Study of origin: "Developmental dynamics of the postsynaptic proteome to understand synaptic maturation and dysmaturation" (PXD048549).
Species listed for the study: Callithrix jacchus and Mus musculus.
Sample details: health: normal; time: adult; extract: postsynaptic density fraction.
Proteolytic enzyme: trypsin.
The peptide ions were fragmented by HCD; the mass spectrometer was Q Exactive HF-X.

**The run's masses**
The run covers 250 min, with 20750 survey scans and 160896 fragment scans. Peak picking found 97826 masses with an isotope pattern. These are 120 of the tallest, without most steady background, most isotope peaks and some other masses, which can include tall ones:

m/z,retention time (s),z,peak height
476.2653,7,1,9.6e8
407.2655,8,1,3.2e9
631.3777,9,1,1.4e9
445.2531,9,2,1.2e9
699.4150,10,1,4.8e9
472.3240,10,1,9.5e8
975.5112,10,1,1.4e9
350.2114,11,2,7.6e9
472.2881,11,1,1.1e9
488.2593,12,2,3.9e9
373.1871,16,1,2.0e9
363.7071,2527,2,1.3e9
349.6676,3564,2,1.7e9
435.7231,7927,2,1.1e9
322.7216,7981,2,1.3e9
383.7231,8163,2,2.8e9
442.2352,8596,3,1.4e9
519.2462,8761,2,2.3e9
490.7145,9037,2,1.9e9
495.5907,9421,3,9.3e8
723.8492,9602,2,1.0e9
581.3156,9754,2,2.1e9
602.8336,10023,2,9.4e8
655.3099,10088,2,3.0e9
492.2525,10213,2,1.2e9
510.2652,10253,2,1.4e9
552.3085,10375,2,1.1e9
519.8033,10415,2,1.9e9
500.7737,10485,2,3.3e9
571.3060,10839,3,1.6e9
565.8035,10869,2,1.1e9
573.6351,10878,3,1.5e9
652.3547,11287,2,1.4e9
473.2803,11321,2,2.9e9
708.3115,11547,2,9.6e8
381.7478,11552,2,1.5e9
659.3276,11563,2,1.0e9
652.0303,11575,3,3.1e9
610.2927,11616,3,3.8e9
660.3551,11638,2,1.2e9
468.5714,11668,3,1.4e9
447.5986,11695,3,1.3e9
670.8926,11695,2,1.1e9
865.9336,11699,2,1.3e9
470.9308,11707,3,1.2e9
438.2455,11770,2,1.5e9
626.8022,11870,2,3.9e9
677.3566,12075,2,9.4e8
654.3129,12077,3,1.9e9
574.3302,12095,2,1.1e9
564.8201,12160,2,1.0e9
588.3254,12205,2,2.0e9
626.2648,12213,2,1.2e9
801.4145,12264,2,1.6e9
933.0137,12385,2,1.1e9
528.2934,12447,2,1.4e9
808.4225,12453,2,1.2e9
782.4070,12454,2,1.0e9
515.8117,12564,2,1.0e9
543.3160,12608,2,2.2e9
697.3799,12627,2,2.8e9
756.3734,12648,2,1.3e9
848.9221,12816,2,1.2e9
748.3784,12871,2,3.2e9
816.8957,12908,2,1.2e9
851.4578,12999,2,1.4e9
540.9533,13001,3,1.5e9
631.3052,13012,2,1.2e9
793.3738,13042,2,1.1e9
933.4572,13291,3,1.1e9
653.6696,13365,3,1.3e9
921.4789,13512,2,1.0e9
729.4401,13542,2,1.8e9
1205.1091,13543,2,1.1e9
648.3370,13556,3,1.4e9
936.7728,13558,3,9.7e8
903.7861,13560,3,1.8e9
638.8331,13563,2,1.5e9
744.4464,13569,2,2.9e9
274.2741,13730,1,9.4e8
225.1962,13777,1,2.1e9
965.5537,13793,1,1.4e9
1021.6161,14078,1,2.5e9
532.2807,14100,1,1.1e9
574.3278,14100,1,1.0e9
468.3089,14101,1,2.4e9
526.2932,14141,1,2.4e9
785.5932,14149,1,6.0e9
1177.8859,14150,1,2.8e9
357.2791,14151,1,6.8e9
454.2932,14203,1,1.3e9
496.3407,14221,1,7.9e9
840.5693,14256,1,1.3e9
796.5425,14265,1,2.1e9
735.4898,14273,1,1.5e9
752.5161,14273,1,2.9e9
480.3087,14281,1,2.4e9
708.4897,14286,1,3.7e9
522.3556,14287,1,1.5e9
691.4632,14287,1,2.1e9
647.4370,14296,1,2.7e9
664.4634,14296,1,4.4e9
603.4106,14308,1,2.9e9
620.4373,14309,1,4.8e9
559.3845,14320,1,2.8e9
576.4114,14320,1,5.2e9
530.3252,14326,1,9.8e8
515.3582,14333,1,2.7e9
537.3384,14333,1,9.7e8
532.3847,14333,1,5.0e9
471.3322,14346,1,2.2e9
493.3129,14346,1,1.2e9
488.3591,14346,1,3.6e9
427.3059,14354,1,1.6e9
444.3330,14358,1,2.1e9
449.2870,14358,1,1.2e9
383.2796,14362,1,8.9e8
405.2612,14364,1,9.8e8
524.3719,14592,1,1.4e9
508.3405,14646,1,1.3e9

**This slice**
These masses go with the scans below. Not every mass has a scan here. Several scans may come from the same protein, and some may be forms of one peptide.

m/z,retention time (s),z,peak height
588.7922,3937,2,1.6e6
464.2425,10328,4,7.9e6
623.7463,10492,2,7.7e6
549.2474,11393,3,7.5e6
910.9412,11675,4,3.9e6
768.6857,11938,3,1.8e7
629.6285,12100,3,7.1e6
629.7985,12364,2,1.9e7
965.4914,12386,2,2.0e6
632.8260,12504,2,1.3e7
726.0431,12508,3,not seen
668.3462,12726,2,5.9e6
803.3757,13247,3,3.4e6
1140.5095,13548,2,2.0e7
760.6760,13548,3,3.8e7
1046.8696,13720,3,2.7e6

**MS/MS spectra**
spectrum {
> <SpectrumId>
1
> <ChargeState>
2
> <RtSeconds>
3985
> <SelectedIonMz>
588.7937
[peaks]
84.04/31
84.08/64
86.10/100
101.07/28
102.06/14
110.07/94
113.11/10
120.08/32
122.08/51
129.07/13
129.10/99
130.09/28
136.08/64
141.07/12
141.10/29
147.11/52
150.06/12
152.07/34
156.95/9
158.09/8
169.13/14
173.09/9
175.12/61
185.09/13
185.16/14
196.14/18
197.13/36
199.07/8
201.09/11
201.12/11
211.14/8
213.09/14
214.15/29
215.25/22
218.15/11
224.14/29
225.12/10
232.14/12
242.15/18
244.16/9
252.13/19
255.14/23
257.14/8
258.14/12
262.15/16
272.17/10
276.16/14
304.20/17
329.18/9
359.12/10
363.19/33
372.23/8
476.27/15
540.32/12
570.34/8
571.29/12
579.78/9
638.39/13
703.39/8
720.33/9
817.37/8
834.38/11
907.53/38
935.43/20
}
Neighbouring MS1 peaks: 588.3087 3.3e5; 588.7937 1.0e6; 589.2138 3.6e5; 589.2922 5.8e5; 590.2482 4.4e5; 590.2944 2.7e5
Interpreted peaks:
84.04 → Imm-E-H2O
84.08 → Imm-K-NH3
86.10 → Imm-L/I
101.07 → a1
102.06 → Imm-E
129.10 → y1-H2O
130.09 → y1-NH3
147.11 → y1
214.15 → a2
224.14 → b2-H2O
225.12 → b2-NH3
242.15 → b2
258.14 → y2-H2O
329.18 → int. LTN
359.12 → int. NDE
363.19 → y3
476.27 → y4
579.78 → prec-H2O²⁺
720.33 → y6
834.38 → y7
935.43 → y8
First choice: QLTNDELSEK - 99%
Source protein: Metaxin-2 (MTX2, U3ECU0)

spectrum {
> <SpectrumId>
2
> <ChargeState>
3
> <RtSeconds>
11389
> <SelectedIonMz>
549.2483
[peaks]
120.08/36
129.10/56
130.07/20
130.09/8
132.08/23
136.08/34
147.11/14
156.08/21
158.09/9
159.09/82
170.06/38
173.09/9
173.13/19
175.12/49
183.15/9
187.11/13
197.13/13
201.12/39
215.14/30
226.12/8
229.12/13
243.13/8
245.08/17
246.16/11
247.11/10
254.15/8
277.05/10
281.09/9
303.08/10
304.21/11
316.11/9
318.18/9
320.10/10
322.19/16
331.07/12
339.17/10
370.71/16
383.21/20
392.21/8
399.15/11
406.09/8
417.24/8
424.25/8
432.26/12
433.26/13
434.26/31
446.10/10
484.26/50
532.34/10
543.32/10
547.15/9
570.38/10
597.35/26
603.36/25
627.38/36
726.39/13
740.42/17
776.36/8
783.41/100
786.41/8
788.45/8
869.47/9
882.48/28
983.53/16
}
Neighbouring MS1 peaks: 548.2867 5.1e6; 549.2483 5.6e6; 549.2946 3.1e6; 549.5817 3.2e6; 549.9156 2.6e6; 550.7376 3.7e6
Interpreted peaks:
158.09 → y1-NH3
159.09 → Imm-W
175.12 → y1
246.16 → y2
316.11 → int. DEA
320.10 → a2
383.21 → y3
392.21 → y7²⁺
406.09 → int. C(+58.01)DE
484.26 → y4
597.35 → y5
726.39 → y6
783.41 → y7
882.48 → y8
983.53 → y9
First choice: WC(+58.01)DEATVGEITHAR - 99%
Source protein: Metaxin-2 (MTX2, U3ECU0)

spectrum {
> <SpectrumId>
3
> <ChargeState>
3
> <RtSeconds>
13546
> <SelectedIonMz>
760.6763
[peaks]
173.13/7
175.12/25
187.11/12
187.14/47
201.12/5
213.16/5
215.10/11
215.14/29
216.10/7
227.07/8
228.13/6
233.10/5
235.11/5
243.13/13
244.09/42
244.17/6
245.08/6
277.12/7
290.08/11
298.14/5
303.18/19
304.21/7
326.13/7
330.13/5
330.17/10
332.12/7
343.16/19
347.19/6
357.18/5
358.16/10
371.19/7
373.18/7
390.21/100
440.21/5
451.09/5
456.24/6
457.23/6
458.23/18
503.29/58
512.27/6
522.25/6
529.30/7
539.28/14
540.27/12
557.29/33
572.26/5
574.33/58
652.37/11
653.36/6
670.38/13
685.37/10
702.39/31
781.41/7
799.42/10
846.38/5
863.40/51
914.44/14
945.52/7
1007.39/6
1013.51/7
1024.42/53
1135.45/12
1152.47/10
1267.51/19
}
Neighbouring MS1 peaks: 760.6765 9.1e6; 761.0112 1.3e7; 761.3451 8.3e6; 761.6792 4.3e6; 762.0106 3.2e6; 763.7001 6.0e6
Interpreted peaks:
173.13 → int. LS-CO
175.12 → y1
187.11 → int. DV-CO
187.14 → a2
201.12 → int. LS
213.16 → int. VL
215.10 → int. DV
215.14 → b2
216.10 → int. SQ
227.07 → int. ED-H2O
228.13 → int. QV
243.13 → int. LE
244.09 → int. DQ
245.08 → int. ED
290.08 → int. QC(+58.01)
303.18 → y2
330.13 → int. DVD
330.17 → b3
343.16 → int. DQV
357.18 → int. LDQ
358.16 → int. LED
373.18 → y3-NH3
390.21 → y3
440.21 → b4-H2O
451.09 → int. QC(+58.01)C(+58.01)
456.24 → int. LDQV
457.23 → int. VLED
458.23 → b4
503.29 → y4
529.30 → a5
539.28 → b5-H2O
540.27 → b5-NH3
557.29 → b5
574.33 → y5
652.37 → b6-H2O
670.38 → b6
685.37 → y6-NH3
702.39 → y6
781.41 → b7-H2O
799.42 → b7
846.38 → y7-NH3
863.40 → y7
914.44 → b8
1007.39 → y8-NH3
1013.51 → b9
1024.42 → y8
1135.45 → y9-NH3
1152.47 → y9
1267.51 → y10
First choice: TLDQVLEDVDQC(+58.01)C(+58.01)QALSQR - 99%
Source protein: Metaxin-2 (MTX2, U3ECU0)

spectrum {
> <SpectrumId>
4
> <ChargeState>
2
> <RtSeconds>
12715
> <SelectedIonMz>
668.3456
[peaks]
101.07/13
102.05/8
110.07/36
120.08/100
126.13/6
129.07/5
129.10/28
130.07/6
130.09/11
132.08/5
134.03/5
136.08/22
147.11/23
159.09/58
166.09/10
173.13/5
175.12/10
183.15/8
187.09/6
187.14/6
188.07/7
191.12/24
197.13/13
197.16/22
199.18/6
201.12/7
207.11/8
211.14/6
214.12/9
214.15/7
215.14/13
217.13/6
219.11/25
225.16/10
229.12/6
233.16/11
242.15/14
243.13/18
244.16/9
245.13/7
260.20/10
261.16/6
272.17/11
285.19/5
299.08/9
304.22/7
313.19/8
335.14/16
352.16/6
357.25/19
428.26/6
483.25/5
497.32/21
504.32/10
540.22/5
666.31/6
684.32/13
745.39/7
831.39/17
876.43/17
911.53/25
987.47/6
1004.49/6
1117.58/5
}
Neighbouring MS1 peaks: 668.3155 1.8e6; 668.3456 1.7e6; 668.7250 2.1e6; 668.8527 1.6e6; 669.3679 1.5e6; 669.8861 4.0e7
Interpreted peaks:
101.07 → Imm-Q
120.08 → Imm-F
129.10 → y1-H2O
130.09 → y1-NH3
147.11 → y1
191.12 → a2
219.11 → b2
260.20 → y2
357.25 → y3
745.39 → y6
876.43 → y7
987.47 → y8-NH3
1004.49 → y8
1117.58 → y9
First choice: AFLQMC(+58.01)NLPIK - 99%
Source protein: Metaxin-2 (MTX2, U3ECU0)

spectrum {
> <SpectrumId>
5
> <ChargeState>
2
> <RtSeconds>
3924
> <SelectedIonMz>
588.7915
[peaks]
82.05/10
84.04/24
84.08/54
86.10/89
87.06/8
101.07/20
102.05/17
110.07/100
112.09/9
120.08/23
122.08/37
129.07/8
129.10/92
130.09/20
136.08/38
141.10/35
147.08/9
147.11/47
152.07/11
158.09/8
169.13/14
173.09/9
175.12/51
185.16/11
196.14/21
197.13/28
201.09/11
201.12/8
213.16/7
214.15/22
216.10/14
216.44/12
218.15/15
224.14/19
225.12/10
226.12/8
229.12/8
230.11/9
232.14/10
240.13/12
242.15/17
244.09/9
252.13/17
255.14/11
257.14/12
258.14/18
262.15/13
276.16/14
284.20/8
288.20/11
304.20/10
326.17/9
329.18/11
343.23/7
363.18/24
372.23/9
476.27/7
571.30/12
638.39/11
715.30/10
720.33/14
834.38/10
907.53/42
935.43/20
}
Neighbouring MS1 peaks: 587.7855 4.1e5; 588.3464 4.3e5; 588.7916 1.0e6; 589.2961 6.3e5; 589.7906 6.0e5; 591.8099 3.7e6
The same precursor as scan 1. Shared peaks include scan 1's b2, y1, y3, y4, y6, y7 and y8.
Interpreted peaks:
84.04 → Imm-E-H2O
84.08 → Imm-K-NH3
86.10 → Imm-L/I
87.06 → Imm-N
101.07 → a1
102.05 → Imm-E
129.10 → y1-H2O
130.09 → y1-NH3
147.11 → y1
214.15 → a2
224.14 → b2-H2O
225.12 → b2-NH3
242.15 → b2
258.14 → y2-H2O
276.16 → y2
326.17 → b3-NH3
329.18 → int. LTN
363.18 → y3
476.27 → y4
720.33 → y6
834.38 → y7
935.43 → y8
First choice: QLTNDELSEK - 99%
Source protein: Metaxin-2 (MTX2, U3ECU0)

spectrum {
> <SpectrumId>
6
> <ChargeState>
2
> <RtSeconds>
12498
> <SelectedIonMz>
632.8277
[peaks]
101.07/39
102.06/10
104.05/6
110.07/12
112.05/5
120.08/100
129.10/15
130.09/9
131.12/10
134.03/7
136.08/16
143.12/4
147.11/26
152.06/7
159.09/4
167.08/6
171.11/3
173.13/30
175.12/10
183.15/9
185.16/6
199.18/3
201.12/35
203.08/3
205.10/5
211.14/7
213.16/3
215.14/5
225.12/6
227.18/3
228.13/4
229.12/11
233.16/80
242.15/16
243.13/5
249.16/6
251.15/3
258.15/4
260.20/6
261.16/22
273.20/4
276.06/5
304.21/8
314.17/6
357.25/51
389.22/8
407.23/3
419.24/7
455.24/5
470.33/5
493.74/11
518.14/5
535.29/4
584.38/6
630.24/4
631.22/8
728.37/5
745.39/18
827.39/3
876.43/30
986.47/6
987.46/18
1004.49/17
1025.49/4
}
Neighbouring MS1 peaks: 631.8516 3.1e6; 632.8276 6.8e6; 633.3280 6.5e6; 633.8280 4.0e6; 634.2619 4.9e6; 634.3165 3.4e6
Relative to scan 4, the neutral mass is about 71.04 Da lighter. Shared peaks include that scan's y1, y2, y3, y6, y7 and y8.
Interpreted peaks:
101.07 → Imm-Q
104.05 → Imm-M
120.08 → Imm-F
129.10 → y1-H2O
130.09 → y1-NH3
147.11 → y1
183.15 → int. LP-CO
211.14 → int. LP
228.13 → int. NL
233.16 → a2
242.15 → int. LQ
260.20 → y2
261.16 → b2
276.06 → int. C(+58.01)N
357.25 → y3
389.22 → b3
470.33 → y4
584.38 → y5
728.37 → y6-NH3
745.39 → y6
876.43 → y7
1004.49 → y8
First choice: FLQMC(+58.01)NLPIK - 99%
Source protein: Metaxin-2 (MTX2, U3ECU0)

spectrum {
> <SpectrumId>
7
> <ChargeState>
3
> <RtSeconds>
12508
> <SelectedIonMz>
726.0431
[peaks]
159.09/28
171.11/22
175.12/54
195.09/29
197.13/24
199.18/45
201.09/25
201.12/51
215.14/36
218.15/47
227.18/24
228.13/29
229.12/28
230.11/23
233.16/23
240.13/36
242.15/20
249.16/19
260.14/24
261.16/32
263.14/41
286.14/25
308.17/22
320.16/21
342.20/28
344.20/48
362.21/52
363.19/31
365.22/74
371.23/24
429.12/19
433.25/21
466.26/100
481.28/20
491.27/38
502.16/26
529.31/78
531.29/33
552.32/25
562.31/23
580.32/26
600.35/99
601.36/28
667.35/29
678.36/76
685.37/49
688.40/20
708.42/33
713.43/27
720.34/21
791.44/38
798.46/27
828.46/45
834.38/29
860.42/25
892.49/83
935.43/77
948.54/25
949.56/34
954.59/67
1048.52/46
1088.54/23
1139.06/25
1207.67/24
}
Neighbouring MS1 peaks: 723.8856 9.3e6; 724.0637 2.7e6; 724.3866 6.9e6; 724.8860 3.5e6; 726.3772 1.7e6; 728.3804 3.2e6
Compared with scan 1, this peptide measures about 999.53 Da heavier. The peaks in common include that scan's y3, y6, y7 and y8.
Interpreted peaks:
195.09 → b2
308.17 → b3
363.19 → y3
667.35 → b6-H2O
685.37 → b6
720.34 → y6
798.46 → b7
834.38 → y7
935.43 → y8
1048.52 → y9
First choice: GHLYTILTTQLTNDELSEK - 99%
Source protein: Metaxin-2 (MTX2, U3ECU0)

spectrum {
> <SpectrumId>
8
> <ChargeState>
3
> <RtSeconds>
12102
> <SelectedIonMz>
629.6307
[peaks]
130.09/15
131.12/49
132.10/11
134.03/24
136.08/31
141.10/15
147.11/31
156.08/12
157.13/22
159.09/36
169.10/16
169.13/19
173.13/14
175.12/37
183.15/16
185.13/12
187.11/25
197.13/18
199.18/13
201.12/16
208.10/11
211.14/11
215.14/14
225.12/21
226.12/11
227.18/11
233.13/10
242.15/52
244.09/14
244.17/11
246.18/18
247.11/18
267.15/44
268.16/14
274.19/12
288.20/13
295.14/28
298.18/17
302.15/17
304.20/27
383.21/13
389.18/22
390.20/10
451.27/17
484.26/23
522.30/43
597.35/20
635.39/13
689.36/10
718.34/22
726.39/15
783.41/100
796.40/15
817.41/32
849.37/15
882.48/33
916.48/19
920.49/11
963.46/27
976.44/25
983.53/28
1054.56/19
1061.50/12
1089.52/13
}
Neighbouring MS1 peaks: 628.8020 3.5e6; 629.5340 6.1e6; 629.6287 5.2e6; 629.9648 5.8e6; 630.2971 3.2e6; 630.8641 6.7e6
Against scan 2, this peptide measures about 241.15 Da heavier. The peaks in common include scan 2's y1, y3, y4, y5, y6, y7, y8 and y9.
Interpreted peaks:
159.09 → Imm-W
175.12 → y1
225.12 → b2-NH3
242.15 → b2
383.21 → y3
484.26 → y4
597.35 → y5
726.39 → y6
783.41 → y7
882.48 → y8
983.53 → y9
1054.56 → y10
First choice: LQWC(+58.01)DEATVGEITHAR - 99%
Source protein: Metaxin-2 (MTX2, U3ECU0)

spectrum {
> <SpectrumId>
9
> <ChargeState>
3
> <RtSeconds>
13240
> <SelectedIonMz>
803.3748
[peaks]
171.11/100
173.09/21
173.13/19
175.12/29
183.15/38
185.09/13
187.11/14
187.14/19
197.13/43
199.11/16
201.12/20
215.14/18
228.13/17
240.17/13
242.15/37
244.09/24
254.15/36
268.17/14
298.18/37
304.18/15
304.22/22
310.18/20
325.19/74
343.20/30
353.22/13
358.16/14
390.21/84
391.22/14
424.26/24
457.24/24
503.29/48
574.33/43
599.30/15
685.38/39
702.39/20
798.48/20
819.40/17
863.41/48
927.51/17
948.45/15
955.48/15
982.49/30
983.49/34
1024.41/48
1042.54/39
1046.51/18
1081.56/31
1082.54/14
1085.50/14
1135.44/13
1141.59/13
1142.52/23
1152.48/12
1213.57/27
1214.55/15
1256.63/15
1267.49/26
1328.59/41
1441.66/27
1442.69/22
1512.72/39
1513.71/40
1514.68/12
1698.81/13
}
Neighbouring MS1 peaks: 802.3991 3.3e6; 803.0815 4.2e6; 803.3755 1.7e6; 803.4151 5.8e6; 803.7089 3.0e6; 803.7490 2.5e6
Relative to scan 3, the neutral mass is about 128.10 Da heavier. Shared peaks include that scan's y3, y4, y5, y6, y7, y8, y9 and y10. Shifted by that mass: that scan's b5 to 685.38 (b6 here), b6 to 798.48 (b7 here), b7 to 927.51 (b8 here), b8 to 1042.54 (b9 here).
Interpreted peaks:
175.12 → y1
343.20 → b6²⁺
358.16 → int. LED
390.21 → y3
391.22 → b7-NH3²⁺
503.29 → y4
574.33 → y5
685.38 → b6
702.39 → y6
798.48 → b7
863.41 → y7
927.51 → b8
1024.41 → y8
1042.54 → b9
1135.44 → y9-NH3
1152.48 → y9
1256.63 → b11
1267.49 → y10
First choice: KTLDQVLEDVDQC(+58.01)C(+58.01)QALSQR - 99%
Source protein: Metaxin-2 (MTX2, U3ECU0)
Further peaks fit a co-eluting peptide: AVATVGPISVAIDAGHESFQFYK (3+), giving b2 171.11, b3 242.15, y2 310.18, y3 457.24, y6 819.40, y7 948.45, y8 1085.50, y9 1142.52, y10 1213.57, y11 1328.59, y12 1441.66, y13 1512.72, y15 1698.81

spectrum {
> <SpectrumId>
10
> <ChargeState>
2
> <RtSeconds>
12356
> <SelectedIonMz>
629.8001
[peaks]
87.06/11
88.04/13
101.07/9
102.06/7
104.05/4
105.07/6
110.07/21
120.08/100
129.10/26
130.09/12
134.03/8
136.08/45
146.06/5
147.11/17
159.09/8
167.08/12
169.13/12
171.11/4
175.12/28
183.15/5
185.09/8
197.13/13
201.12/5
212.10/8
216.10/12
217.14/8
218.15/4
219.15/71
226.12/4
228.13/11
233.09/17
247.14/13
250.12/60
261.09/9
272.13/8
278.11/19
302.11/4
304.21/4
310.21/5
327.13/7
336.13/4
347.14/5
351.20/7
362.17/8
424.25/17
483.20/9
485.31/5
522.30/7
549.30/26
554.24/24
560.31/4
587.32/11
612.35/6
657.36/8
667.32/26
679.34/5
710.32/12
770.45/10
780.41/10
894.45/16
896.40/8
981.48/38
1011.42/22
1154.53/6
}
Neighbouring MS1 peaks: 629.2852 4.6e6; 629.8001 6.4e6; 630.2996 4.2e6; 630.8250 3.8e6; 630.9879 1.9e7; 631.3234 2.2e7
Interpreted peaks:
87.06 → a1
120.08 → Imm-F
136.08 → Imm-Y
175.12 → y1
228.13 → int. NL
250.12 → a2
261.09 → b2-NH3
278.11 → b2
336.13 → y2
347.14 → b3-H2O
483.20 → y3
554.24 → y4
667.32 → y5
780.41 → y6
894.45 → y7
981.48 → y8
First choice: NYSNLLAFC(+58.01)R - 99%
Source protein: Metaxin-2 (MTX2, U3ECU0)

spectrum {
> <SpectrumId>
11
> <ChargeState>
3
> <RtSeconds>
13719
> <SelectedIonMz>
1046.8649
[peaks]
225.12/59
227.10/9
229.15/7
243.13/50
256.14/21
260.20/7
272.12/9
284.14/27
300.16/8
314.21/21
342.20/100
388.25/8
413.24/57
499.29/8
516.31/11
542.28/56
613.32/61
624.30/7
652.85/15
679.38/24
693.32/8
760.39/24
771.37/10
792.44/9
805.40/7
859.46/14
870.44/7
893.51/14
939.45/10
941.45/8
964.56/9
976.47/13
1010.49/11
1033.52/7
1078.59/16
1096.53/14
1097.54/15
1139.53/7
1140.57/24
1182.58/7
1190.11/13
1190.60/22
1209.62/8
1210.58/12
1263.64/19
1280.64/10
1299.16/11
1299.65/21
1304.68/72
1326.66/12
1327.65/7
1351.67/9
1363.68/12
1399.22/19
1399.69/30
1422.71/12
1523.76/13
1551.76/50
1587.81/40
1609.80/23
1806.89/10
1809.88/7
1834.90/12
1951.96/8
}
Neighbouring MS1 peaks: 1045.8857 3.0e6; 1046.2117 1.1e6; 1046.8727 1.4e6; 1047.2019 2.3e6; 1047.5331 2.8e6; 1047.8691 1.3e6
Interpreted peaks:
260.20 → y2
272.12 → int. AAE
388.25 → y3
499.29 → y4-NH3
516.31 → y4
652.85 → y11²⁺
679.38 → y5
893.51 → y7
964.56 → y8
1078.59 → y9
1190.60 → y10-NH3
1280.64 → b11
1304.68 → y11
1351.67 → b12
1422.71 → b13
1523.76 → a14
1551.76 → b14
1587.81 → y13
1806.89 → a16
1834.90 → b16
First choice: (+42.01)-GHMVKQNSDKIAAEPWPENATLYQQLK - 85%
Source protein: a variant or close relative of Metaxin-2 (MTX2, U3ECU0)

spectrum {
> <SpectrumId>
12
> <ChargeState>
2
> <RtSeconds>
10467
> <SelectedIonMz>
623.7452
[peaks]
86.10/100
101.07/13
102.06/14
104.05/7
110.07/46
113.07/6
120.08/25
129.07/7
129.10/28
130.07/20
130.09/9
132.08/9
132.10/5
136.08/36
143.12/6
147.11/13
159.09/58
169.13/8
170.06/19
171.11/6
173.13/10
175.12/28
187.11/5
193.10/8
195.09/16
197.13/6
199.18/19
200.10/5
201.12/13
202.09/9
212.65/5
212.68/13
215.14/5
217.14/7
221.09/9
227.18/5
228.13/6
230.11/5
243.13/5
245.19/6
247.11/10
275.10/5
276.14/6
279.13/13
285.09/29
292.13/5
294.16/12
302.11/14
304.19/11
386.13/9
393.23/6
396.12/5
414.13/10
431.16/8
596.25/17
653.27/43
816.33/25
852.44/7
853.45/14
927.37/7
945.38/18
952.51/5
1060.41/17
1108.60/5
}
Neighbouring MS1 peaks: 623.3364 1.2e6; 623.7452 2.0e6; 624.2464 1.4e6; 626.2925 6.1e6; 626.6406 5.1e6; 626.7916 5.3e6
Interpreted peaks:
102.06 → Imm-E
136.08 → Imm-Y
159.09 → Imm-W
175.12 → y1
302.11 → b2
431.16 → b3
596.25 → y4
653.27 → y5
816.33 → y6
927.37 → y7-H2O
945.38 → y7
1060.41 → y8
First choice: WDEYGPC(+58.01)YR - 99%
Source protein: Centriole, cilia and spindle associated protein (CCSAP, A0A8I4A3I6)

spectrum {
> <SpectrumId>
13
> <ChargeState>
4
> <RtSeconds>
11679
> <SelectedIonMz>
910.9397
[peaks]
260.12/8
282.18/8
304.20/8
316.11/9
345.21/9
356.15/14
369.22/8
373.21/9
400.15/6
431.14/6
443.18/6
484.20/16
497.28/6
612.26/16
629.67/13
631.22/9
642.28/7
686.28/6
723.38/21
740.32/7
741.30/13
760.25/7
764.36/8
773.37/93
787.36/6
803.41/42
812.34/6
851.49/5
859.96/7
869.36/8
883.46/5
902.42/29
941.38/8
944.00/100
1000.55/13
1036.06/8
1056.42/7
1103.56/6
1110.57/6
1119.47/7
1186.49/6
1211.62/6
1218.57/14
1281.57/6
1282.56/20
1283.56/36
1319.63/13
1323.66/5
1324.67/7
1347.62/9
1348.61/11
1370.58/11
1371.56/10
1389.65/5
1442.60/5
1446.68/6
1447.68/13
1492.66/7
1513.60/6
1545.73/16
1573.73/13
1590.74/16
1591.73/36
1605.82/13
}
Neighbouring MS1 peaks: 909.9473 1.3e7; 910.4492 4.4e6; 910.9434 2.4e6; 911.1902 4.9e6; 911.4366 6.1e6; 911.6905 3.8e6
Interpreted peaks:
282.18 → int. ALP
316.11 → int. AED
356.15 → int. PEE
369.22 → y3
431.14 → int. DAED
484.20 → b5
497.28 → y4
612.26 → b6
629.67 → y17³⁺
723.38 → y6
740.32 → b8
803.41 → y14²⁺
859.96 → y15²⁺
869.36 → b9
944.00 → y17²⁺
1000.55 → y18²⁺
1036.06 → y19²⁺
1323.66 → y11
1324.67 → y11 13C
1605.82 → y14
First choice: GAPEEQGAEAEDAEDAALPALPGKDVEEKPEQPPR - 90%
Source protein: Centriole, cilia and spindle associated protein (CCSAP, A0A8I4A3I6)

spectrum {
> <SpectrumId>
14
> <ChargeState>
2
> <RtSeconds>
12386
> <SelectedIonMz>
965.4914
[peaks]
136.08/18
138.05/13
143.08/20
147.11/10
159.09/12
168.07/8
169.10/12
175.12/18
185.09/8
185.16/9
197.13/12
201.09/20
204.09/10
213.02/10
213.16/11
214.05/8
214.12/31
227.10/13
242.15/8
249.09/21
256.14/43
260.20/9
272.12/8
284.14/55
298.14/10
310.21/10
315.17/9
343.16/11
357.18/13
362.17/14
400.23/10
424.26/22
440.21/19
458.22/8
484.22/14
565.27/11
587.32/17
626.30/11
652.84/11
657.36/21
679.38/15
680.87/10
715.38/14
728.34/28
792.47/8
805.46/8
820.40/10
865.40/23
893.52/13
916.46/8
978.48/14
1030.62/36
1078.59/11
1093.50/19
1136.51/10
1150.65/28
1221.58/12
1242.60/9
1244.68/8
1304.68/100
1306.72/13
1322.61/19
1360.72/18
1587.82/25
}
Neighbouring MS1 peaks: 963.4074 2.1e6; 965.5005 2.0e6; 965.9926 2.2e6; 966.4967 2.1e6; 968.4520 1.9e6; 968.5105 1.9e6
Interpreted peaks:
136.08 → Imm-Y
143.08 → b2
147.11 → y1
159.09 → Imm-W
214.12 → b3
260.20 → y2
272.12 → int. AAE
298.14 → int. AEP
315.17 → a4
343.16 → b4
440.21 → b5
484.22 → int. AEPW
626.30 → b6
652.84 → y11²⁺
679.38 → y5
893.52 → y7
1078.59 → y9
1304.68 → y11
1587.82 → y13
First choice: AAAEPWPENATLYQQLK - 99%
Source protein: Metaxin-2 (MTX2, U3ECU0)

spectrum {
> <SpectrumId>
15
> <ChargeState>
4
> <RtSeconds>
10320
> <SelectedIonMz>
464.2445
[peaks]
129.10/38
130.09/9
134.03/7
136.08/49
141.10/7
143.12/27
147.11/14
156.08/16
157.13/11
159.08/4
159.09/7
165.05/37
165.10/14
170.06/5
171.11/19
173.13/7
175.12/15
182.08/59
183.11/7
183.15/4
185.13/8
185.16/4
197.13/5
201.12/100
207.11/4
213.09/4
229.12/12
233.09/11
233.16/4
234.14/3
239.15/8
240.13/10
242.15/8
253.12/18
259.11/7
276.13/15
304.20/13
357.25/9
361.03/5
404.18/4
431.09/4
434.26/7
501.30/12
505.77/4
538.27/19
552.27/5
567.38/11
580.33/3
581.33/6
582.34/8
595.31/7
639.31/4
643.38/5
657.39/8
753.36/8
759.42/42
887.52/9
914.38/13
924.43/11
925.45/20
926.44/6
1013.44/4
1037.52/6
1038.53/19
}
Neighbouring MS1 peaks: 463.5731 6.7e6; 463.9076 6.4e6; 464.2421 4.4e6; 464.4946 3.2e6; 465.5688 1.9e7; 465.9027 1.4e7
Interpreted peaks:
175.12 → y1
242.15 → b5-H2O²⁺
501.30 → b5
538.27 → y4
639.31 → y5
657.39 → b7
753.36 → y6
914.38 → y7
1013.44 → y8
First choice: KTTGLVGLAVC(+58.01)NTPHER - 90%
Source protein: NADH dehydrogenase [ubiquinone] 1 alpha subcomplex subunit 5 (NDUFA5, F7GKU5)

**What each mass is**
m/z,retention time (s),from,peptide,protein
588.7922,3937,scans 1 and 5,QLTNDELSEK,MTX2
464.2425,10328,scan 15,KTTGLVGLAVC(+58.01)NTPHER,NDUFA5
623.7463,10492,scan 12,WDEYGPC(+58.01)YR,CCSAP
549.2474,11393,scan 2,WC(+58.01)DEATVGEITHAR,MTX2
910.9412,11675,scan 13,GAPEEQGAEAEDAEDAALPALPGKDVEEKPEQPPR,CCSAP
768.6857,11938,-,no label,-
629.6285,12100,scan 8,LQWC(+58.01)DEATVGEITHAR,MTX2
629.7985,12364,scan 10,NYSNLLAFC(+58.01)R,MTX2
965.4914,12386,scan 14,AAAEPWPENATLYQQLK,MTX2
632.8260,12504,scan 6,FLQMC(+58.01)NLPIK,MTX2
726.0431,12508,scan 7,GHLYTILTTQLTNDELSEK,MTX2
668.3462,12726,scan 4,AFLQMC(+58.01)NLPIK,MTX2
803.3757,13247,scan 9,KTLDQVLEDVDQC(+58.01)C(+58.01)QALSQR,MTX2
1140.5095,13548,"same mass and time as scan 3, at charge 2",TLDQVLEDVDQC(+58.01)C(+58.01)QALSQR,MTX2
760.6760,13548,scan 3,TLDQVLEDVDQC(+58.01)C(+58.01)QALSQR,MTX2
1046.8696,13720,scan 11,(+42.01)-GHMVKQNSDKIAAEPWPENATLYQQLK,a variant or close relative of MTX2

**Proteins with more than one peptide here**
- Scans 1, 2, 3, 4, 5, 6, 7, 8, 9, 10, 11 and 14: 11 peptides of Metaxin-2 (MTX2, U3ECU0) or of its close relatives.
- Scans 12 and 13: 2 peptides of Centriole, cilia and spindle associated protein (CCSAP, A0A8I4A3I6). These scans cover residues 20-28 and 103-137 of its 284 residues.